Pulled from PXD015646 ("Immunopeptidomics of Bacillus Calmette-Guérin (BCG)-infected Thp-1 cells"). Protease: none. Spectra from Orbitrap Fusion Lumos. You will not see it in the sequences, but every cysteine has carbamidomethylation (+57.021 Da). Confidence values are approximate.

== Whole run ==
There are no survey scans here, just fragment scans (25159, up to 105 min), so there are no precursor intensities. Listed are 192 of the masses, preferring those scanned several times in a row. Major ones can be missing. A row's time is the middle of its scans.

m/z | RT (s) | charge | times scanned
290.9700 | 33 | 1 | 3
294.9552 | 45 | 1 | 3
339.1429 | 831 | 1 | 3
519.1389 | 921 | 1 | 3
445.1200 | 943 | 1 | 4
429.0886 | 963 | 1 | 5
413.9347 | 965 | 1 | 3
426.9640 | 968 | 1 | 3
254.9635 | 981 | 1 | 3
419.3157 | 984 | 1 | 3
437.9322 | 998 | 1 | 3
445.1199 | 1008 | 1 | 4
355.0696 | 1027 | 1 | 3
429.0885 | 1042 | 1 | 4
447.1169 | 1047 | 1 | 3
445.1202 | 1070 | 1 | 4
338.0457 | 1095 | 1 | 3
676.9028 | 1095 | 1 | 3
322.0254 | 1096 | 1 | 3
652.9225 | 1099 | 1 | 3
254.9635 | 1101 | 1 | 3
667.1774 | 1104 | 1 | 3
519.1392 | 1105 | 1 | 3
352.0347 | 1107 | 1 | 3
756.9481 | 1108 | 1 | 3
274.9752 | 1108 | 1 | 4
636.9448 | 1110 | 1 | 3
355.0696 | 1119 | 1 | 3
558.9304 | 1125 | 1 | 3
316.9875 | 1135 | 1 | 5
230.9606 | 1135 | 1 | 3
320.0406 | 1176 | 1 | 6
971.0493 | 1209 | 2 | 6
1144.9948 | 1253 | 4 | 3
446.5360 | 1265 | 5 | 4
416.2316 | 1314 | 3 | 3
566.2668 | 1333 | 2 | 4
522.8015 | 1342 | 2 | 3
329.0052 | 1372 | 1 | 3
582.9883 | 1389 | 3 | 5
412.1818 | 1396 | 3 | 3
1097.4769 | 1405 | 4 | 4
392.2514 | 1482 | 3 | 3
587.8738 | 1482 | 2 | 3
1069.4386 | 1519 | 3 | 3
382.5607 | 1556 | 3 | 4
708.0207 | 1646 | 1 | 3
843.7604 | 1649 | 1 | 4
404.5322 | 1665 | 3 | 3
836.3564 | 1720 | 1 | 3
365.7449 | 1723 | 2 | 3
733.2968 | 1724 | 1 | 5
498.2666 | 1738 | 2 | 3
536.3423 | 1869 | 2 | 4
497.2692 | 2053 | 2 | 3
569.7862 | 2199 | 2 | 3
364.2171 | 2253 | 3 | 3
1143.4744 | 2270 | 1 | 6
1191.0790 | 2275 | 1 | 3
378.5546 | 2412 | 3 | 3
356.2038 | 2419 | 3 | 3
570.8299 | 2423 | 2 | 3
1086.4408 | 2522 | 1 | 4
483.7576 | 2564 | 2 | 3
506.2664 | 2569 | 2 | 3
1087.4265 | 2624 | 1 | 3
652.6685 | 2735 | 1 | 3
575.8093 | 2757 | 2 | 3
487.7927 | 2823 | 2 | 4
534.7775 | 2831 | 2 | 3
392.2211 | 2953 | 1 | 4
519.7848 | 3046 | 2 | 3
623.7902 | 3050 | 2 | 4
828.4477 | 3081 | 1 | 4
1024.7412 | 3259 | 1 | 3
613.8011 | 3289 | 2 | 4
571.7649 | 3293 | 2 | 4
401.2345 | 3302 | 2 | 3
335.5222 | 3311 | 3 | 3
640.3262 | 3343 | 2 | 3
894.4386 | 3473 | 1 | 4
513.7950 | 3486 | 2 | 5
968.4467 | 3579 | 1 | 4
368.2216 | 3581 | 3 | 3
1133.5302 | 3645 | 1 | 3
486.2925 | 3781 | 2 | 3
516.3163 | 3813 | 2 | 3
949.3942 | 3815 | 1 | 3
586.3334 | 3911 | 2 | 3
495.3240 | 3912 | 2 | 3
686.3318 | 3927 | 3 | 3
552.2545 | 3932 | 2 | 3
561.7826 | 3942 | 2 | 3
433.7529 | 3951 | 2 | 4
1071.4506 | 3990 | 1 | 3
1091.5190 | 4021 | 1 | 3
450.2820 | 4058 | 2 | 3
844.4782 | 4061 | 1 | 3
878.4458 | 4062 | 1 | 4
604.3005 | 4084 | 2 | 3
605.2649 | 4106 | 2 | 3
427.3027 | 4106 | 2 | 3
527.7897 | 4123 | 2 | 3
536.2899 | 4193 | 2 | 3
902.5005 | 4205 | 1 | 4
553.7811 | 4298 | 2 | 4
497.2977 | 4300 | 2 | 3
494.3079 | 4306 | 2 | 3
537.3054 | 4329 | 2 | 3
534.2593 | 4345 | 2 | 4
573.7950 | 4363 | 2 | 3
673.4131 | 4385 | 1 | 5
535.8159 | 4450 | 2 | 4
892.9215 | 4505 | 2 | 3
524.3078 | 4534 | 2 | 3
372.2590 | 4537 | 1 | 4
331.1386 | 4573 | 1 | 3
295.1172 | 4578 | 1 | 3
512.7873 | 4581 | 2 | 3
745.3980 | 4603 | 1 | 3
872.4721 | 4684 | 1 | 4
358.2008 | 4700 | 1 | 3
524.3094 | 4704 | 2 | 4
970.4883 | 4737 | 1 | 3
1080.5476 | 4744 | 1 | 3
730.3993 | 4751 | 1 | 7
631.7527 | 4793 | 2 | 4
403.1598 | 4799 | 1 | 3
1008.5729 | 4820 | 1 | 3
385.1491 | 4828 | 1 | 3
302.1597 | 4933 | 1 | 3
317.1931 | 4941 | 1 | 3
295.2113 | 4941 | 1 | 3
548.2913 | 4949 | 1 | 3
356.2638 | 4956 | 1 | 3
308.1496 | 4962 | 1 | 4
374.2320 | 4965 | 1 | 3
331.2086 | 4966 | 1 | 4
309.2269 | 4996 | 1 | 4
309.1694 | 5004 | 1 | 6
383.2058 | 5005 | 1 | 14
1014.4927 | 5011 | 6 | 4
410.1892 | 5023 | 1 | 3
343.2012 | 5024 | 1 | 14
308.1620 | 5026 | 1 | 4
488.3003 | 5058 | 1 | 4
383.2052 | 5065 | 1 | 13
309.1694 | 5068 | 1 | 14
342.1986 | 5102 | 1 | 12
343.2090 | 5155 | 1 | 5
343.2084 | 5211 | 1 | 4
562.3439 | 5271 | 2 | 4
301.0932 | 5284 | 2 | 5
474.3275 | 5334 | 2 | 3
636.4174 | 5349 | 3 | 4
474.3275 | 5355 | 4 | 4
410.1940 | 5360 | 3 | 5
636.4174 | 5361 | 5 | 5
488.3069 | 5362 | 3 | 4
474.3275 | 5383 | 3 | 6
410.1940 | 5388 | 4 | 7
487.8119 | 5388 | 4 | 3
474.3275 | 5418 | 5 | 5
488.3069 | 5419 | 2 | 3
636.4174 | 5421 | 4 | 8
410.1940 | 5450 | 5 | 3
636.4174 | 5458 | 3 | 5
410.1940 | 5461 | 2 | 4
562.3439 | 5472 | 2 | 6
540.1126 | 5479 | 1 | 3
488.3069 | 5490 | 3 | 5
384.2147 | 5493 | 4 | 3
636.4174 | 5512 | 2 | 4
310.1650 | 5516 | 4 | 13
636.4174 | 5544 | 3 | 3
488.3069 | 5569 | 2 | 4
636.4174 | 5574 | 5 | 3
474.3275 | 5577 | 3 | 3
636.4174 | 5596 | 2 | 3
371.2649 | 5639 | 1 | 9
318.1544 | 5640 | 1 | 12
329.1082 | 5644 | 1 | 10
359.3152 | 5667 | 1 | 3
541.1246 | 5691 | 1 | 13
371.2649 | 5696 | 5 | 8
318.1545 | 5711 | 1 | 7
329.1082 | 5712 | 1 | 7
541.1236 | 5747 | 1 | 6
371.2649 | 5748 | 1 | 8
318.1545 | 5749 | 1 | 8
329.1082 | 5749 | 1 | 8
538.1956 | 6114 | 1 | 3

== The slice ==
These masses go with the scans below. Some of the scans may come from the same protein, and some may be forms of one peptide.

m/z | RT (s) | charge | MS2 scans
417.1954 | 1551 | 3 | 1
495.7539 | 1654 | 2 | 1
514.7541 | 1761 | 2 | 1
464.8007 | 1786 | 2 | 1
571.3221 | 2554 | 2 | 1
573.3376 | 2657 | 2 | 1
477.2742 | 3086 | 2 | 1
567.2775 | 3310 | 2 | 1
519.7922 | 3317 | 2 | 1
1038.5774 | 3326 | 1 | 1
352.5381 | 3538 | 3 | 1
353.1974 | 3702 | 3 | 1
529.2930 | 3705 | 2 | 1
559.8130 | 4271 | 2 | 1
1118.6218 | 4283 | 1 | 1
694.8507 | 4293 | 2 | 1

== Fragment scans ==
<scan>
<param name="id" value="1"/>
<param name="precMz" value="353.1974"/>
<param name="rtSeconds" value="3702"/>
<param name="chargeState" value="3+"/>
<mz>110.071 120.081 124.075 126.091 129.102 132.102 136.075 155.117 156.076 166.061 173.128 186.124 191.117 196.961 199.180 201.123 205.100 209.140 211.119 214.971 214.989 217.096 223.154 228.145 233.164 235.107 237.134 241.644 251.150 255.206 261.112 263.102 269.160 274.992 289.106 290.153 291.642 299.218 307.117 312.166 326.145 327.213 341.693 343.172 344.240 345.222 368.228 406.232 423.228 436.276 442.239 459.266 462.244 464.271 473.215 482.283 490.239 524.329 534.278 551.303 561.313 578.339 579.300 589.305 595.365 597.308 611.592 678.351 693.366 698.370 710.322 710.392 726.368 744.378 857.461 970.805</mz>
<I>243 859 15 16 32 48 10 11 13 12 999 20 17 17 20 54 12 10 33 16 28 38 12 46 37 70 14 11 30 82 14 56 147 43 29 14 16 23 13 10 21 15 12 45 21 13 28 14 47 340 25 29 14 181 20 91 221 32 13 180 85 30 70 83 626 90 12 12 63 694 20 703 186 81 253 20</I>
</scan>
Assigned peaks: 173.128 a2+; 120.081 imm F; 710.392 y6+; 595.365 y5+; 857.461 y7+; 110.071 imm H; 490.239 int(FDAR); 464.271 int(ARVH); 269.160 y2+; 235.107 int(FD-CO); 693.366 y6-NH3+; 263.102 int(FD); 201.123 b2+; 132.102 y1+; 228.145 int(AR); 343.172 int(DAR); 524.329 y4+; 251.150 y2-H2O+; 578.339 y5-NH3+; 368.228 y3+; 442.239 int(DARV); 327.213 int(ARV); 237.134 int(VH); 209.140 int(VH-CO)
Ranked matches: {"SLFDARVHL": "confident, 99%"}
Protein: Small ribosomal subunit protein uS2m (MRPS2, Q9Y399, Homo sapiens)

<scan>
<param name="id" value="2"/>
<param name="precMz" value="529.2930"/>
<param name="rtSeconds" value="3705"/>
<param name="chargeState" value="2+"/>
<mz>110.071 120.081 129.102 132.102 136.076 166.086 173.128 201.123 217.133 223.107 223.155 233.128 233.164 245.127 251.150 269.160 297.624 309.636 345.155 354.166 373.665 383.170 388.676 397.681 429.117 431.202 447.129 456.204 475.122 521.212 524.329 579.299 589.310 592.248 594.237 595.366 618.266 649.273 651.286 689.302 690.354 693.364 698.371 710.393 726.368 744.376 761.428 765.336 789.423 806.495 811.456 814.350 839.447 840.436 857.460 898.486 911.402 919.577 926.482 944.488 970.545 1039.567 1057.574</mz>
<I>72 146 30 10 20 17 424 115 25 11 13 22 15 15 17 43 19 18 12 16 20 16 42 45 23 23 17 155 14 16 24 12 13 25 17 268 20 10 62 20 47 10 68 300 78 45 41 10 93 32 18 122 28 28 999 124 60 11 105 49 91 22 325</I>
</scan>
Same neutral mass as scan 1, at another charge and at about the same time. Recurring here: scan 1's b2+, y1+, y2+, y4+, y5+, y6+ and y7+.
Assigned peaks: 857.460 y7+; 173.128 a2+; 1057.574 precursor+; 710.393 y6+; 595.366 y5+; 120.081 imm F; 898.486 a8+; 201.123 b2+; 926.482 b8+; 789.423 b7+; 970.545 y8+; 110.071 imm H; 690.354 b6+; 269.160 y2+; 761.428 a7+; 839.447 y7-H2O+; 840.436 y7-NH3+; 524.329 y4+; 251.150 y2-H2O+; 693.364 y6-NH3+; 132.102 y1+
Ranked matches: {"SLFDARVHL": "confident, 99%"}
Protein: Small ribosomal subunit protein uS2m (MRPS2, Q9Y399, Homo sapiens)
Further peaks fit a co-eluting peptide: FPYGYHAGF, 2+, precursor 529.74. Ions: 166.086 y1+; 223.107 y2+; 245.127 b2+; 431.202 y4+; 651.286 y6+; 765.336 b6+; 814.350 y7+; 911.402 y8+

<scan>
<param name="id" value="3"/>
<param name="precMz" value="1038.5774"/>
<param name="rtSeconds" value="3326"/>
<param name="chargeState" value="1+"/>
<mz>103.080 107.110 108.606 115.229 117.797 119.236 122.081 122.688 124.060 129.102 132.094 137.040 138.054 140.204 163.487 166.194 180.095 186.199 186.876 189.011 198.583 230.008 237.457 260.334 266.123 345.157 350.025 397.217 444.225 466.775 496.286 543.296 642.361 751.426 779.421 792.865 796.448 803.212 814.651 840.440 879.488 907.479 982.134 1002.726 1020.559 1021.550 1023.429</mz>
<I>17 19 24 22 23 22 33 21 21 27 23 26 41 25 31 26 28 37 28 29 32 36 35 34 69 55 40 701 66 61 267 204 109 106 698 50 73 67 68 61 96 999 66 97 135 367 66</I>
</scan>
Assigned peaks: 907.479 b8+; 397.217 y3+; 779.421 b7+; 1021.550 precursor-NH3+; 496.286 y4+; 543.296 b5+; 1020.559 precursor-H2O+; 642.361 b6+; 751.426 a7+; 879.488 a8+; 266.123 int(HQ); 444.225 b4+; 840.440 y7+; 345.157 int(VMN)
Ranked matches: {"VVMNVVHQL": "confident, 99%"}
Protein: WASH complex subunit 4 (WASHC4, Q2M389, Homo sapiens)

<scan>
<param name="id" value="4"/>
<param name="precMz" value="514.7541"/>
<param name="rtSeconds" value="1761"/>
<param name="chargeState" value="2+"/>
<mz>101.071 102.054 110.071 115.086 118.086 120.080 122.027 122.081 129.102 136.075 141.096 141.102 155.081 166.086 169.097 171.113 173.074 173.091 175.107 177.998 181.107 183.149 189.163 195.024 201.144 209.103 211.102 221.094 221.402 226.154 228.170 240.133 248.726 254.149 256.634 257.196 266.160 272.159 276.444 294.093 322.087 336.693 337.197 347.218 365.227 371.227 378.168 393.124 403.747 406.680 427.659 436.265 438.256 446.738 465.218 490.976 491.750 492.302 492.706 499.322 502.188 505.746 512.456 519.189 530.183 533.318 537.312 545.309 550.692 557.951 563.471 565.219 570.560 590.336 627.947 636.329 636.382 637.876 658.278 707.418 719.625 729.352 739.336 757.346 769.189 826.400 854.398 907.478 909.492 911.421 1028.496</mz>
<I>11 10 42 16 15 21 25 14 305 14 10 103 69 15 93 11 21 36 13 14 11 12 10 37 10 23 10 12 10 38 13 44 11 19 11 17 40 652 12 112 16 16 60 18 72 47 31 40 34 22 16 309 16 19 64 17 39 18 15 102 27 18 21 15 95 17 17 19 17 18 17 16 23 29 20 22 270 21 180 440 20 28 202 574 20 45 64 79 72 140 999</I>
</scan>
Assigned peaks: 1028.496 precursor+; 272.159 y3+; 757.346 b10+; 739.336 b10-H2O+; 911.421 b12+; 141.102 a2+; 169.097 b2+; 854.398 b11+; 826.400 a11+; 240.133 b3+; 729.352 a10+; 254.149 y3-H2O+; 505.746 precursor-H2O++; 118.086 y1+; 175.107 y2+
Ranked matches: {"APAGSTGTGGPGV": "probable, 85%", "TAVSHSSSPGV": "unlikely, 10%"}
The evidence is split between these peptides.

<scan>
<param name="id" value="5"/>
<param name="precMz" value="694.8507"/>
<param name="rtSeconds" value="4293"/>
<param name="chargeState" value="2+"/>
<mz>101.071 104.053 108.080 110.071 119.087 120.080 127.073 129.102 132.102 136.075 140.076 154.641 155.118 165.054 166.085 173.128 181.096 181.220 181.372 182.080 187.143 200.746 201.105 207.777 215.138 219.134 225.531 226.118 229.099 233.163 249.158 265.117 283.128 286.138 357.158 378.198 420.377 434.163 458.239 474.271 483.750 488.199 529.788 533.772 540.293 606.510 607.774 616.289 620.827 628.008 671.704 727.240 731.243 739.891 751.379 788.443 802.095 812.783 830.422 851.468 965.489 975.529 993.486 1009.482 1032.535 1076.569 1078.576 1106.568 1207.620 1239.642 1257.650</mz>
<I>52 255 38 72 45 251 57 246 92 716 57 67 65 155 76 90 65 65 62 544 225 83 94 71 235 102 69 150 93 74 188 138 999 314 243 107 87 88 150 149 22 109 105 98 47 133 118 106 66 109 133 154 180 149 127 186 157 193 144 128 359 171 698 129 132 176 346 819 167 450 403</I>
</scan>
Assigned peaks: 283.128 y2+; 1106.568 b9+; 136.075 imm Y; 993.486 b8+; 182.080 y1+; 1239.642 y10-H2O+; 1257.650 y10+; 965.489 a8+; 1078.576 a9+; 104.053 imm M; 357.158 b3+; 215.138 int(TL); 187.143 int(TL-CO); 1207.620 b10+; 226.118 int(PQ); 474.271 int(MKTL); 830.422 b7+; 265.117 y2-H2O+; 1032.535 y8+; 488.199 b4+; 378.198 y3-H2O+; 616.289 b5+; 201.105 a2+; 229.099 b2+; 101.071 imm Q
Ranked matches: {"MPQMKTLYLTY": "confident, 99%"}
Protein: Rho guanine nucleotide exchange factor 7 (ARHGEF7, Q14155, Homo sapiens)

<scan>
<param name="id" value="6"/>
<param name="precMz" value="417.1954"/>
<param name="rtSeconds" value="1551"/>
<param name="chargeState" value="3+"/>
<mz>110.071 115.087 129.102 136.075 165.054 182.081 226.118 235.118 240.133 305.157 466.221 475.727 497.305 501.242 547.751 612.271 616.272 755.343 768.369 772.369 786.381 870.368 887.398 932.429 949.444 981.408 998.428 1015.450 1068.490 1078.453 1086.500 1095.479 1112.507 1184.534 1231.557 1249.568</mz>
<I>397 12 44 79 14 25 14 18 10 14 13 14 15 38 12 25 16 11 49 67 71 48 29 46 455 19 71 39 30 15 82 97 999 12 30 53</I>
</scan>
Assigned peaks: 1112.507 y8+; 110.071 imm H; 1095.479 y8-NH3+; 136.075 imm Y; 998.428 y7-NH3+; 772.369 y5+; 1249.568 precursor+; 768.369 int(PQDRDR); 870.368 y6-NH3+; 1015.450 y7+; 501.242 y3+; 1068.490 b8+; 887.398 y6+; 612.271 int(PQDRD); 182.081 y1+; 235.118 b2+; 616.272 y4+; 226.118 int(PQ); 547.751 y8-H2O++; 755.343 y5-NH3+
Ranked matches: {"HPQDRDRYY": "confident, 99%"}
Protein: Heterogeneous nuclear ribonucleoprotein U-like protein 2 (HNRNPUL2, Q1KMD3, Homo sapiens)

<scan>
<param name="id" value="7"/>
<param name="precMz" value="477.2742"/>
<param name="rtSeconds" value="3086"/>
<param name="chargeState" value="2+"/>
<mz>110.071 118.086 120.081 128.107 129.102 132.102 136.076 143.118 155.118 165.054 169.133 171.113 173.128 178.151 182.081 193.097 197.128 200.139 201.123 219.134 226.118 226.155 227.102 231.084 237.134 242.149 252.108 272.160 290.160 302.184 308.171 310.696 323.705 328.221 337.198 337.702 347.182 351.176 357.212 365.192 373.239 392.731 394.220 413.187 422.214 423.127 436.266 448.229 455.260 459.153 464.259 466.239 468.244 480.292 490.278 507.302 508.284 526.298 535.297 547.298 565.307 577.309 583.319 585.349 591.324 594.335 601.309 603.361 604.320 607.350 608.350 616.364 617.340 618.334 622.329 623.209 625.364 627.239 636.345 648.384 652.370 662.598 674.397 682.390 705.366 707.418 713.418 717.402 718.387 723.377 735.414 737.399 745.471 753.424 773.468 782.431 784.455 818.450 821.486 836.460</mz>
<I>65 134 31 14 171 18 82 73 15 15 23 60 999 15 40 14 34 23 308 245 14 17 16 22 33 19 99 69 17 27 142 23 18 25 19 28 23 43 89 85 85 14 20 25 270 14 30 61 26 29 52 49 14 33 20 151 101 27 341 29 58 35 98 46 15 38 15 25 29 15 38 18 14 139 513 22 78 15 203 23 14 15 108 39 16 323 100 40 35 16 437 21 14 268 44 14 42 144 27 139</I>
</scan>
Assigned peaks: 173.128 a2+; 622.329 b6+; 735.414 b7+; 707.418 a7+; 201.123 b2+; 422.214 int(AVHN); 753.424 y7+; 219.134 y2+; 818.450 b8-H2O+; 308.171 int(AVH); 836.460 b8+; 118.086 y1+; 508.284 b5+; 252.108 int(HN); 583.319 y5+; 365.192 int(HNI); 143.118 int(AV-CO); 272.160 b3+; 110.071 imm H; 171.113 int(AV); 565.307 y5-H2O+; 464.259 int(VHNI); 466.239 int(HNIT); 351.176 int(VHN); 717.402 b7-H2O+; 682.390 y6+; 594.335 a6+; 718.387 b7-NH3+; 237.134 int(VH); 480.292 a5+; 604.320 b6-H2O+; 490.278 b5-H2O+
Ranked matches: {"SLAVHNITV": "confident, 98%"}
Protein: NADPH oxidase 2 (CYBB, P04839, Homo sapiens)

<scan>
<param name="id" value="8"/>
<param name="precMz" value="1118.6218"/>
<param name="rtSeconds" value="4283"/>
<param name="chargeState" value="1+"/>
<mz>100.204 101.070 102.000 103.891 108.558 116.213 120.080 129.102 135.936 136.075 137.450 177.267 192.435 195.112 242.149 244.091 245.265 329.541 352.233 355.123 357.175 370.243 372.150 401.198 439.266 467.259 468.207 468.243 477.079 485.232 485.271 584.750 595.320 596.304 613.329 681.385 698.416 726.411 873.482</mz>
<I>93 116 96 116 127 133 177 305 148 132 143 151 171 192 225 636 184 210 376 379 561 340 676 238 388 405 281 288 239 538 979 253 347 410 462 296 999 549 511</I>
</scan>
Assigned peaks: 698.416 a6+; 485.271 b4+; 372.150 int(QDQ); 357.175 int(LQD); 726.411 b6+; 485.232 int(LQDQ); 873.482 b7+; 613.329 b5+; 596.304 b5-NH3+; 467.259 b4-H2O+; 595.320 b5-H2O+; 370.243 b3+; 468.243 b4-NH3+; 120.080 imm F; 101.070 imm Q
Ranked matches: {"KLQDQIFNL": "confident, 98%"}
Protein: Regulator of G-protein signaling 10 (RGS10, O43665, Homo sapiens)

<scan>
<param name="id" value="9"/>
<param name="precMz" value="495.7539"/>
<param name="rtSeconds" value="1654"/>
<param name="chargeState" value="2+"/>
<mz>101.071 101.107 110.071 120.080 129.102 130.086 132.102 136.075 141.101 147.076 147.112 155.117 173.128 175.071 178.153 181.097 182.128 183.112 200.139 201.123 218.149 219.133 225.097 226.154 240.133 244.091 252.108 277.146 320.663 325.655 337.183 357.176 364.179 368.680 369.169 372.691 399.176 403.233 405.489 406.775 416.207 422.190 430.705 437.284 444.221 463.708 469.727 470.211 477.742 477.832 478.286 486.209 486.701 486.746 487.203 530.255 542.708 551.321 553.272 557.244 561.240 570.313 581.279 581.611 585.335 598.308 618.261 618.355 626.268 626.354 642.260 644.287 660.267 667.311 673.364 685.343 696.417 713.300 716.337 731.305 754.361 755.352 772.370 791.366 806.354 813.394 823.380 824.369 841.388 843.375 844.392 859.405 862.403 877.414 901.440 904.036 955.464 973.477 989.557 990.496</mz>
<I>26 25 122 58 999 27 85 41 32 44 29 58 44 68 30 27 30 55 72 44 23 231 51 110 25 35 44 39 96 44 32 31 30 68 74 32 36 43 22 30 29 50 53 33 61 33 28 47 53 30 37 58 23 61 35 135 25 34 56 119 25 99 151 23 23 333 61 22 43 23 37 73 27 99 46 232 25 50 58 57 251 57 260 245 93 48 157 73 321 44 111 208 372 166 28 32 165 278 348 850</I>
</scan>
Assigned peaks: 990.496 precursor+; 862.403 y8+; 598.308 b5+; 841.388 b8-H2O+; 772.370 b7+; 754.361 b7-H2O+; 791.366 y7+; 685.343 b6+; 219.133 y2+; 859.405 b8+; 581.279 b5-NH3+; 530.255 y5+; 110.071 imm H; 844.392 y8-H2O+; 570.313 a5+; 132.102 y1+; 200.139 b2+; 444.221 b4-NH3+; 486.746 precursor-H2O++; 486.209 int(FNHS); 120.080 imm F; 755.352 b7-NH3+; 183.112 b2-NH3+; 470.211 int(AFNH); 201.123 y2-H2O+; 399.176 int(FNH); 182.128 b2-H2O+; 101.107 a1+
Ranked matches: {"KAFNHSSSL": "confident, 99%"}
Protein: Zinc finger protein 91 (ZNF91, Q05481, Homo sapiens)

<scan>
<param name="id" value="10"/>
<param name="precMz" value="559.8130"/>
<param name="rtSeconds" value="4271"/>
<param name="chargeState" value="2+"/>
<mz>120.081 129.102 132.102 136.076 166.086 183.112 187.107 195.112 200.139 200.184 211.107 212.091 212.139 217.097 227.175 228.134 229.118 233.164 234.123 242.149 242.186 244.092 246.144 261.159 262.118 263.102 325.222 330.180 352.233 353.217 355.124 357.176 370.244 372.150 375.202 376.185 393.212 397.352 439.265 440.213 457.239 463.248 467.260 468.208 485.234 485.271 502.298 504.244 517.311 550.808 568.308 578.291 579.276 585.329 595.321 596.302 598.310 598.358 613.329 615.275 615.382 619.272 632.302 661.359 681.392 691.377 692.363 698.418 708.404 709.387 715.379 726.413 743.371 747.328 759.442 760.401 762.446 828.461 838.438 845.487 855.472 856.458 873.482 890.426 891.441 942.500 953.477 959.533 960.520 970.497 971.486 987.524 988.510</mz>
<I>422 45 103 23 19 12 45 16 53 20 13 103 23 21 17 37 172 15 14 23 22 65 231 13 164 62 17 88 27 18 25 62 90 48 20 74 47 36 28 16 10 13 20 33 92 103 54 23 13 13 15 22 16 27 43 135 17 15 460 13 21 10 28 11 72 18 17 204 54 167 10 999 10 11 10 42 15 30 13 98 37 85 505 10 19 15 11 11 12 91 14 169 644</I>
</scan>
The same neutral mass as scan 8, in a different charge state and at about the same time. The peaks in common include scan 8's b3+, b4+, b5+, b6+ and b7+.
Assigned peaks: 726.413 b6+; 873.482 b7+; 613.329 b5+; 120.081 imm F; 246.144 y2+; 698.418 a6+; 229.118 y2-NH3+; 987.524 b8+; 709.387 b6-NH3+; 262.118 int(FN); 596.302 b5-NH3+; 485.271 b4+; 132.102 y1+; 845.487 a7+; 485.234 int(LQDQ); 970.497 b8-NH3+; 370.244 b3+; 856.458 b7-NH3+; 376.185 y3-NH3+; 244.092 int(QD); 357.176 int(LQD); 708.404 b6-H2O+; 372.150 int(QDQ); 393.212 y3+; 595.321 b5-H2O+; 228.134 y2-H2O+; 855.472 b7-H2O+; 352.233 b3-H2O+; 242.149 int(LQ); 504.244 int(DQIF); 242.186 b2+; 375.202 y3-H2O+; 467.260 b4-H2O+; 353.217 b3-NH3+; 233.164 int(IF-CO); 234.123 int(FN-CO); 550.808 precursor-H2O++; 261.159 int(IF); 959.533 a8+
Ranked matches: {"KLQDQIFNL": "confident, 99%"}
Protein: Regulator of G-protein signaling 10 (RGS10, O43665, Homo sapiens)

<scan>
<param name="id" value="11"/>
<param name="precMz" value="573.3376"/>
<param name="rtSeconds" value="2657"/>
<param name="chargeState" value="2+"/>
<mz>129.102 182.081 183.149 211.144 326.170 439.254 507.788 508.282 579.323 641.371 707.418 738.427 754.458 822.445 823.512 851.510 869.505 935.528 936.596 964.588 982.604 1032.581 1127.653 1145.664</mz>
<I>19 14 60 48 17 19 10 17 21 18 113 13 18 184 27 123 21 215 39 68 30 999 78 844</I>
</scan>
Assigned peaks: 1032.581 y8+; 1145.664 precursor+; 935.528 y7+; 822.445 y6+; 851.510 b7+; 707.418 y5+; 964.588 b8+; 183.149 a2+; 211.144 b2+; 936.596 a8+; 823.512 a7+; 579.323 y4+; 439.254 b4+; 508.282 y8-NH3++; 326.170 int(PID); 182.081 y1+; 738.427 int(PIDKRQ); 507.788 y8-H2O++
Ranked matches: {"LPIDKRQLY": "confident, 99%"}
Protein: N-acetylglucosamine-6-sulfatase (GNS, P15586, Homo sapiens)

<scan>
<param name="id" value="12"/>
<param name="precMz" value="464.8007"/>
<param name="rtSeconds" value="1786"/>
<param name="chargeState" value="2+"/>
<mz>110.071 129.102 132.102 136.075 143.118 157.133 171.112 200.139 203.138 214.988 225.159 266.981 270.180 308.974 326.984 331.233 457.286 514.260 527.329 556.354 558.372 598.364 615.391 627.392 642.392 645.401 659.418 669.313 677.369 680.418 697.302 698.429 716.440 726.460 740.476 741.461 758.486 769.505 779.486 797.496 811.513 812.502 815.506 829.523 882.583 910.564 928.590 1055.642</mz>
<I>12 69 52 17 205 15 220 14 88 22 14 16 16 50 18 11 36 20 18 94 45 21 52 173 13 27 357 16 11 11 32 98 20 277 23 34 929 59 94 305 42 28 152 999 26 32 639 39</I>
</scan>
Assigned peaks: 829.523 y8+; 758.486 y7+; 928.590 precursor+; 659.418 y6+; 797.496 b8+; 726.460 b7+; 171.112 b2+; 143.118 a2+; 779.486 b8-H2O+; 203.138 y2+; 769.505 a8+; 132.102 y1+; 558.372 y5+; 811.513 y8-H2O+; 457.286 int(TRAK); 741.461 y7-NH3+; 812.502 y8-NH3+; 740.476 y7-H2O+; 598.364 b6+; 527.329 b5+; 270.180 b3+; 200.139 int(AK); 642.392 y6-NH3+; 331.233 y3+
Ranked matches: {"VAVTRAKAL": "confident, 99%"}
Protein: Helicase MOV-10 (MOV10, Q9HCE1, Homo sapiens)

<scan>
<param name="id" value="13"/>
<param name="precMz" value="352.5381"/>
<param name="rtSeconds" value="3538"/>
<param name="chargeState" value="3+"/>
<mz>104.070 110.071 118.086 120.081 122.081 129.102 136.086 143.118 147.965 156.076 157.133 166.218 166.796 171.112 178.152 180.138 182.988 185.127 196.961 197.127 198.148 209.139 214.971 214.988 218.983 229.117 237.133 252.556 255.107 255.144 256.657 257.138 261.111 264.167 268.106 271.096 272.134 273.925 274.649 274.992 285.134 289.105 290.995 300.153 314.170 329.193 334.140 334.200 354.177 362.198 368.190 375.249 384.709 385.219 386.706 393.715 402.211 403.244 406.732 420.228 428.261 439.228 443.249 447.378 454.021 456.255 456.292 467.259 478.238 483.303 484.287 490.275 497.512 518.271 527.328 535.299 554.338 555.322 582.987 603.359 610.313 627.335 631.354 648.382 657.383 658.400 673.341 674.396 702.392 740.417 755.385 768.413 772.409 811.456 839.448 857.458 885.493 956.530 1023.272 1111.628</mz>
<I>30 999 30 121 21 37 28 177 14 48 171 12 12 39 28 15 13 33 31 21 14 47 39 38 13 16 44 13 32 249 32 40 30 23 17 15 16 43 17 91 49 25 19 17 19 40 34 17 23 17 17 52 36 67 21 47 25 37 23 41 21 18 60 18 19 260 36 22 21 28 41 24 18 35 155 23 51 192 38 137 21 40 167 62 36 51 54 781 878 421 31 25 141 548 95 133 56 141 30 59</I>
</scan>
Assigned peaks: 110.071 imm H; 456.255 int(ALDR); 255.144 y2+; 555.322 b5+; 143.118 a2+; 527.328 a5+; 772.409 y6+; 956.530 y8+; 120.081 imm F; 385.219 int(LDR); 443.249 y7++; 885.493 y7+; 237.133 y2-H2O+; 484.287 int(LDRV); 329.193 y5++; 171.112 b2+; 403.244 int(RVF); 657.383 y5+; 518.271 int(DRVF); 755.385 y6-NH3+; 118.086 y1+; 402.211 y3+; 386.706 y6++; 300.153 int(ALD)
Ranked matches: {"VALDRVFHV": "confident, 99%"}
Protein: Thyroid receptor-interacting protein 6 (TRIP6, Q15654, Homo sapiens)

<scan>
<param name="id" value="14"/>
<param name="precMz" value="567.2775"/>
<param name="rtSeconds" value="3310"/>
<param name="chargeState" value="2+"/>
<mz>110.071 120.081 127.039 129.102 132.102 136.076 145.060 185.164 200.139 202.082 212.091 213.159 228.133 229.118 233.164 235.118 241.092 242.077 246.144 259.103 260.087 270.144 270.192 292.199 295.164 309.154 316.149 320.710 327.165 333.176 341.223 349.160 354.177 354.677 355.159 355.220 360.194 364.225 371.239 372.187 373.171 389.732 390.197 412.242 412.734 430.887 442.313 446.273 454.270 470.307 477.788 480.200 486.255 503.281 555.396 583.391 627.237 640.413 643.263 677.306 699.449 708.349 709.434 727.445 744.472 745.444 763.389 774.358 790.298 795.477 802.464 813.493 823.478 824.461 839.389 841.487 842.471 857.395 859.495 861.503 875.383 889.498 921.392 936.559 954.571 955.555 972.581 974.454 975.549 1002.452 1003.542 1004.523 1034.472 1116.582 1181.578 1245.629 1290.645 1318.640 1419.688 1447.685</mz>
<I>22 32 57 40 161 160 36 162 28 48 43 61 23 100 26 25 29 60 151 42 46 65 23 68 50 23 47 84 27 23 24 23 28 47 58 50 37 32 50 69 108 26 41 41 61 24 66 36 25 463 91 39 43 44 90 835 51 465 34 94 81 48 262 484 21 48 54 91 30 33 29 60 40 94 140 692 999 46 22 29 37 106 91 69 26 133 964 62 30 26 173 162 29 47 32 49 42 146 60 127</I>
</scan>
Assigned peaks: 185.164 a2+; 132.102 y1+; 136.076 imm Y; 839.389 b7+; 677.306 y5+; 774.358 y6+; 921.392 y7+; 974.454 a8+; 213.159 b2+; 295.164 y2+; 708.349 b6+; 354.677 b6++; 857.395 y7-CH4SO+; 360.194 b3+; 1034.472 y8+; 1002.452 b8+; 110.071 imm H
Ranked matches: {"VIM(ox)PHNMYL": "probable, 90%"}
Protein: Natural resistance-associated macrophage protein 2 (SLC11A2, P49281, Homo sapiens)

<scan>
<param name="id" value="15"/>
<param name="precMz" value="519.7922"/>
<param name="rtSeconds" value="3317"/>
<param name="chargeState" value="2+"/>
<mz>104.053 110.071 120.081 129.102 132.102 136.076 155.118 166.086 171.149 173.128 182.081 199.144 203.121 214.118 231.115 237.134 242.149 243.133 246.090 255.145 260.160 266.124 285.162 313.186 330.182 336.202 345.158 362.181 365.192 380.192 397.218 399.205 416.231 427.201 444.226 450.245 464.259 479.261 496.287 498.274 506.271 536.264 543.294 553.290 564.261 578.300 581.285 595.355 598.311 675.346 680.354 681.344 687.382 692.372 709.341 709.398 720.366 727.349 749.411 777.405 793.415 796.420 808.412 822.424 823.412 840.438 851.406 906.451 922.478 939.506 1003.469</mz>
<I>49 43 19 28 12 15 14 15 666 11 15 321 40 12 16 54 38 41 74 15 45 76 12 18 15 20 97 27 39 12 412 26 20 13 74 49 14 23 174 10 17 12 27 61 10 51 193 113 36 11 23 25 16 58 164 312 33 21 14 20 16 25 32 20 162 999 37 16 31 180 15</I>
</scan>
Same neutral mass as scan 3, at another charge and at about the same time. Recurring here: scan 3's b4+, b5+, y3+, y4+ and y7+.
Assigned peaks: 840.438 y7+; 171.149 a2+; 397.218 y3+; 199.144 b2+; 709.398 y6+; 939.506 y8+; 496.287 y4+; 823.412 y7-NH3+; 595.355 y5+; 345.158 int(VMN); 266.124 int(HQ); 444.226 b4+; 246.090 int(MN); 692.372 y6-NH3+; 237.134 int(VH); 450.245 int(NVVH); 104.053 imm M; 260.160 y2+; 110.071 imm H; 243.133 y2-NH3+; 203.121 int(VM-CO); 365.192 int(VHQ); 242.149 y2-H2O+; 922.478 y8-NH3+; 543.294 b5+; 479.261 y4-NH3+; 336.202 int(VVH); 416.231 a4+; 313.186 int(NVV); 231.115 int(VM); 330.182 b3+; 464.259 int(VVHQ); 427.201 b4-NH3+; 132.102 y1+; 214.118 int(NV); 380.192 y3-NH3+
Ranked matches: {"VVMNVVHQL": "confident, 99%"}
Protein: WASH complex subunit 4 (WASHC4, Q2M389, Homo sapiens)

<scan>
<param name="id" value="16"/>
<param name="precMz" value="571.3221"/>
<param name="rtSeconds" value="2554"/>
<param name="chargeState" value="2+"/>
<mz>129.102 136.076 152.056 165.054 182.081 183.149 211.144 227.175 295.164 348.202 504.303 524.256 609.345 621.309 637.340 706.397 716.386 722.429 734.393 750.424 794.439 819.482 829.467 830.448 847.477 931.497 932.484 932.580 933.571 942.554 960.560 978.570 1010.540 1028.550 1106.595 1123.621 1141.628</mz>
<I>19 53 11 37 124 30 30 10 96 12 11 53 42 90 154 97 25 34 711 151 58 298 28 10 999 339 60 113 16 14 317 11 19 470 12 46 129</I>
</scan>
Assigned peaks: 847.477 b7+; 734.393 b6+; 931.497 y7+; 960.560 b8+; 819.482 a7+; 1141.628 precursor+; 182.081 y1+; 706.397 a6+; 295.164 y2+; 621.309 b5+; 794.439 y6+; 136.076 imm Y; 524.256 int(LHSW); 183.149 a2+; 211.144 b2+; 829.467 b7-H2O+; 716.386 b6-H2O+; 942.554 b8-H2O+; 348.202 b3+; 227.175 int(LI)
Ranked matches: {"PLHSWLILY": "confident, 98%"}
Protein: Piwi-like protein 3 (PIWIL3, Q7Z3Z3, Homo sapiens)

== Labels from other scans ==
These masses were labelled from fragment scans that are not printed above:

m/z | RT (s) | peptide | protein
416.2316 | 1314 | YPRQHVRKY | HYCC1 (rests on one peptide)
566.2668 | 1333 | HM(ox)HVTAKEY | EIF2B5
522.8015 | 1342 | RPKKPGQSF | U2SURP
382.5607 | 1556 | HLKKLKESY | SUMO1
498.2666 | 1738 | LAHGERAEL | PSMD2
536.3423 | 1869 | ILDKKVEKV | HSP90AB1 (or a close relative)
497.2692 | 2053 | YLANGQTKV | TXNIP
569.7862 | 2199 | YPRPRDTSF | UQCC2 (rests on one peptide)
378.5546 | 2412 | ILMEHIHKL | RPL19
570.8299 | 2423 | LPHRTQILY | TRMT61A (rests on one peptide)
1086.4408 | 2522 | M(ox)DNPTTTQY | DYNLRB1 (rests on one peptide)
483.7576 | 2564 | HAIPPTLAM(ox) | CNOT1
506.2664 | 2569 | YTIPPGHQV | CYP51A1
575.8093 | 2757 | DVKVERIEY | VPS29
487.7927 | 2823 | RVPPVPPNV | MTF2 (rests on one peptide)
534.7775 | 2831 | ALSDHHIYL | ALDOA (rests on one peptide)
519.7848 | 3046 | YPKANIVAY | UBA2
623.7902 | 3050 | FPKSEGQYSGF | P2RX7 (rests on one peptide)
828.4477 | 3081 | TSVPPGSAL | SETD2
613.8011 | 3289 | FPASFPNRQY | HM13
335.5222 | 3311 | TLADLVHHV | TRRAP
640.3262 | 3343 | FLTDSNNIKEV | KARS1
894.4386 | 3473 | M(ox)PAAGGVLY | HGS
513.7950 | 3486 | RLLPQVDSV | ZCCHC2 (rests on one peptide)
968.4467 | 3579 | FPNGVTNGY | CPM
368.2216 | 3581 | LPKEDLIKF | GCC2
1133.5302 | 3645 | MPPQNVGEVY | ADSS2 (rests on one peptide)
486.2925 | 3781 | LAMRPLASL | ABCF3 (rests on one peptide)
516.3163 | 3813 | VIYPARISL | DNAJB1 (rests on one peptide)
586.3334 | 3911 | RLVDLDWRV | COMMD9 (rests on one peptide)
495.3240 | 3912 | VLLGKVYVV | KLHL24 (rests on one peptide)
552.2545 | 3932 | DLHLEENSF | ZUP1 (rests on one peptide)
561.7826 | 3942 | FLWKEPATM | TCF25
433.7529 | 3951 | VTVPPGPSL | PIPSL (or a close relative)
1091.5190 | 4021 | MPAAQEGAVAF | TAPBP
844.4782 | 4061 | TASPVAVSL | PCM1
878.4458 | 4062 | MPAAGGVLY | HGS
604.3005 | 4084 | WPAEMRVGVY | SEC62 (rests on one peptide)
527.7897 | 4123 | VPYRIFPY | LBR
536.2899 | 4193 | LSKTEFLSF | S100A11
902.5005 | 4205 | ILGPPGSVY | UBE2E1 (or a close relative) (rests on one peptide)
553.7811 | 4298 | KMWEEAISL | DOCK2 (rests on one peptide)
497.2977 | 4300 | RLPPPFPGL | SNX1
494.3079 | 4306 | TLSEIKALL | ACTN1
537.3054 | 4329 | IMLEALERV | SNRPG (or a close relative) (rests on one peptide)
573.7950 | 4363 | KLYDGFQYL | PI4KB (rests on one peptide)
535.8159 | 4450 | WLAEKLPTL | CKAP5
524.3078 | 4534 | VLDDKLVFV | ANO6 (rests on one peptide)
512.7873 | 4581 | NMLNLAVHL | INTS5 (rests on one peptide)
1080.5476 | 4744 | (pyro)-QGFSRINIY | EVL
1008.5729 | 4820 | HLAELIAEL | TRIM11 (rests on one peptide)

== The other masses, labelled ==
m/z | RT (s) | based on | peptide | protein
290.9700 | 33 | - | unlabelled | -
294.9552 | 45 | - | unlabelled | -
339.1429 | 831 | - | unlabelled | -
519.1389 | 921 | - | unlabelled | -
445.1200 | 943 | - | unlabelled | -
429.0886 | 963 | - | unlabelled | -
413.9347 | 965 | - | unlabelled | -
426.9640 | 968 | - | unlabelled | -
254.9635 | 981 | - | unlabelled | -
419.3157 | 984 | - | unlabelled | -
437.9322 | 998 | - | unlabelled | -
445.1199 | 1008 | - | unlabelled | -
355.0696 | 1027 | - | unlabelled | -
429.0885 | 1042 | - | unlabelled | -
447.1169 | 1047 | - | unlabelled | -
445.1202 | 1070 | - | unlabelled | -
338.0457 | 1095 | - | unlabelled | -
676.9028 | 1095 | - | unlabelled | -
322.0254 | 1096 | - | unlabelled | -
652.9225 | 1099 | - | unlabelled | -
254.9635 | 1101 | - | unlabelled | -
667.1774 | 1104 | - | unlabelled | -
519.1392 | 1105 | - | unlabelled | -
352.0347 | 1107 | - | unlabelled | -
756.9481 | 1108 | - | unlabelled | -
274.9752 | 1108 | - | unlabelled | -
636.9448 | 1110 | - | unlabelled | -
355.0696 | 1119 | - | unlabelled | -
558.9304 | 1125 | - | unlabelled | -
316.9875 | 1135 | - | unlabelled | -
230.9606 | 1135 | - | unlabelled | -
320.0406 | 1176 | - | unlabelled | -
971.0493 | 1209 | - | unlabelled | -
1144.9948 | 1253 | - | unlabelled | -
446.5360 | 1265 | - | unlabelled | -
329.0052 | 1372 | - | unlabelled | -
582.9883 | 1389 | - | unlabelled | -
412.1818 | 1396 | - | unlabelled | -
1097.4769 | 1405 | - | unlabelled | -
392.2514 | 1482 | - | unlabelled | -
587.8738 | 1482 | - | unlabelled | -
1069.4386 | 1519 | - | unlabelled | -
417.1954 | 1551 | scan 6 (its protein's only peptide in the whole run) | HPQDRDRYY | HNRNPUL2 (rests on one peptide)
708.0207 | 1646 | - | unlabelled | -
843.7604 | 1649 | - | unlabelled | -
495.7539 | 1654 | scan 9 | KAFNHSSSL | ZNF91
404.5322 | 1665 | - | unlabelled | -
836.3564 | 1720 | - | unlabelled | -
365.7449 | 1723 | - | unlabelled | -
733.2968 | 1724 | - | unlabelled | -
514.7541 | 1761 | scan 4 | APAGSTGTGGPGV | -
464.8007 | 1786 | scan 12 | VAVTRAKAL | MOV10
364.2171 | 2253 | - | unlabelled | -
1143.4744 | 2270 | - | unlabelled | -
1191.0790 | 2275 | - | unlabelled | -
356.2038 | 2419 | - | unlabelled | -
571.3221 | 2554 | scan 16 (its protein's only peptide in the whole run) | PLHSWLILY | PIWIL3 (rests on one peptide)
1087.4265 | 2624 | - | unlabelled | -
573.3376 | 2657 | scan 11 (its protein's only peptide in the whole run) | LPIDKRQLY | GNS (rests on one peptide)
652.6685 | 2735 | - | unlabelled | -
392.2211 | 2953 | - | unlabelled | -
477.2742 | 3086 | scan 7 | SLAVHNITV | CYBB
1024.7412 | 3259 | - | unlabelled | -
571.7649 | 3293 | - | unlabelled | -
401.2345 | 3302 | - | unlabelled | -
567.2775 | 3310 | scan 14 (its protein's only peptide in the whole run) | VIM(ox)PHNMYL | SLC11A2 (rests on one peptide)
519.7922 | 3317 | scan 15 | VVMNVVHQL | WASHC4
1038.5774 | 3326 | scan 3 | VVMNVVHQL | WASHC4
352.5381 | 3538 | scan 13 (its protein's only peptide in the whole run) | VALDRVFHV | TRIP6 (rests on one peptide)
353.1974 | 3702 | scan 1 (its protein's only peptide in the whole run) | SLFDARVHL | MRPS2 (rests on one peptide)
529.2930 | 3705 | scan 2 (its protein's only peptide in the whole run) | SLFDARVHL | MRPS2 (rests on one peptide)
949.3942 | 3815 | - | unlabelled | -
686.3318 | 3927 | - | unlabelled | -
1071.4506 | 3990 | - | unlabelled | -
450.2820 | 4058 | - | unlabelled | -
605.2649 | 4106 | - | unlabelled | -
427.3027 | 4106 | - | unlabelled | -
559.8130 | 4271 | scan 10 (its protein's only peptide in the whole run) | KLQDQIFNL | RGS10 (rests on one peptide)
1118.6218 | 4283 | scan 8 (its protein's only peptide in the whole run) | KLQDQIFNL | RGS10 (rests on one peptide)
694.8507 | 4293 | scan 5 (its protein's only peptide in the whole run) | MPQMKTLYLTY | ARHGEF7 (rests on one peptide)
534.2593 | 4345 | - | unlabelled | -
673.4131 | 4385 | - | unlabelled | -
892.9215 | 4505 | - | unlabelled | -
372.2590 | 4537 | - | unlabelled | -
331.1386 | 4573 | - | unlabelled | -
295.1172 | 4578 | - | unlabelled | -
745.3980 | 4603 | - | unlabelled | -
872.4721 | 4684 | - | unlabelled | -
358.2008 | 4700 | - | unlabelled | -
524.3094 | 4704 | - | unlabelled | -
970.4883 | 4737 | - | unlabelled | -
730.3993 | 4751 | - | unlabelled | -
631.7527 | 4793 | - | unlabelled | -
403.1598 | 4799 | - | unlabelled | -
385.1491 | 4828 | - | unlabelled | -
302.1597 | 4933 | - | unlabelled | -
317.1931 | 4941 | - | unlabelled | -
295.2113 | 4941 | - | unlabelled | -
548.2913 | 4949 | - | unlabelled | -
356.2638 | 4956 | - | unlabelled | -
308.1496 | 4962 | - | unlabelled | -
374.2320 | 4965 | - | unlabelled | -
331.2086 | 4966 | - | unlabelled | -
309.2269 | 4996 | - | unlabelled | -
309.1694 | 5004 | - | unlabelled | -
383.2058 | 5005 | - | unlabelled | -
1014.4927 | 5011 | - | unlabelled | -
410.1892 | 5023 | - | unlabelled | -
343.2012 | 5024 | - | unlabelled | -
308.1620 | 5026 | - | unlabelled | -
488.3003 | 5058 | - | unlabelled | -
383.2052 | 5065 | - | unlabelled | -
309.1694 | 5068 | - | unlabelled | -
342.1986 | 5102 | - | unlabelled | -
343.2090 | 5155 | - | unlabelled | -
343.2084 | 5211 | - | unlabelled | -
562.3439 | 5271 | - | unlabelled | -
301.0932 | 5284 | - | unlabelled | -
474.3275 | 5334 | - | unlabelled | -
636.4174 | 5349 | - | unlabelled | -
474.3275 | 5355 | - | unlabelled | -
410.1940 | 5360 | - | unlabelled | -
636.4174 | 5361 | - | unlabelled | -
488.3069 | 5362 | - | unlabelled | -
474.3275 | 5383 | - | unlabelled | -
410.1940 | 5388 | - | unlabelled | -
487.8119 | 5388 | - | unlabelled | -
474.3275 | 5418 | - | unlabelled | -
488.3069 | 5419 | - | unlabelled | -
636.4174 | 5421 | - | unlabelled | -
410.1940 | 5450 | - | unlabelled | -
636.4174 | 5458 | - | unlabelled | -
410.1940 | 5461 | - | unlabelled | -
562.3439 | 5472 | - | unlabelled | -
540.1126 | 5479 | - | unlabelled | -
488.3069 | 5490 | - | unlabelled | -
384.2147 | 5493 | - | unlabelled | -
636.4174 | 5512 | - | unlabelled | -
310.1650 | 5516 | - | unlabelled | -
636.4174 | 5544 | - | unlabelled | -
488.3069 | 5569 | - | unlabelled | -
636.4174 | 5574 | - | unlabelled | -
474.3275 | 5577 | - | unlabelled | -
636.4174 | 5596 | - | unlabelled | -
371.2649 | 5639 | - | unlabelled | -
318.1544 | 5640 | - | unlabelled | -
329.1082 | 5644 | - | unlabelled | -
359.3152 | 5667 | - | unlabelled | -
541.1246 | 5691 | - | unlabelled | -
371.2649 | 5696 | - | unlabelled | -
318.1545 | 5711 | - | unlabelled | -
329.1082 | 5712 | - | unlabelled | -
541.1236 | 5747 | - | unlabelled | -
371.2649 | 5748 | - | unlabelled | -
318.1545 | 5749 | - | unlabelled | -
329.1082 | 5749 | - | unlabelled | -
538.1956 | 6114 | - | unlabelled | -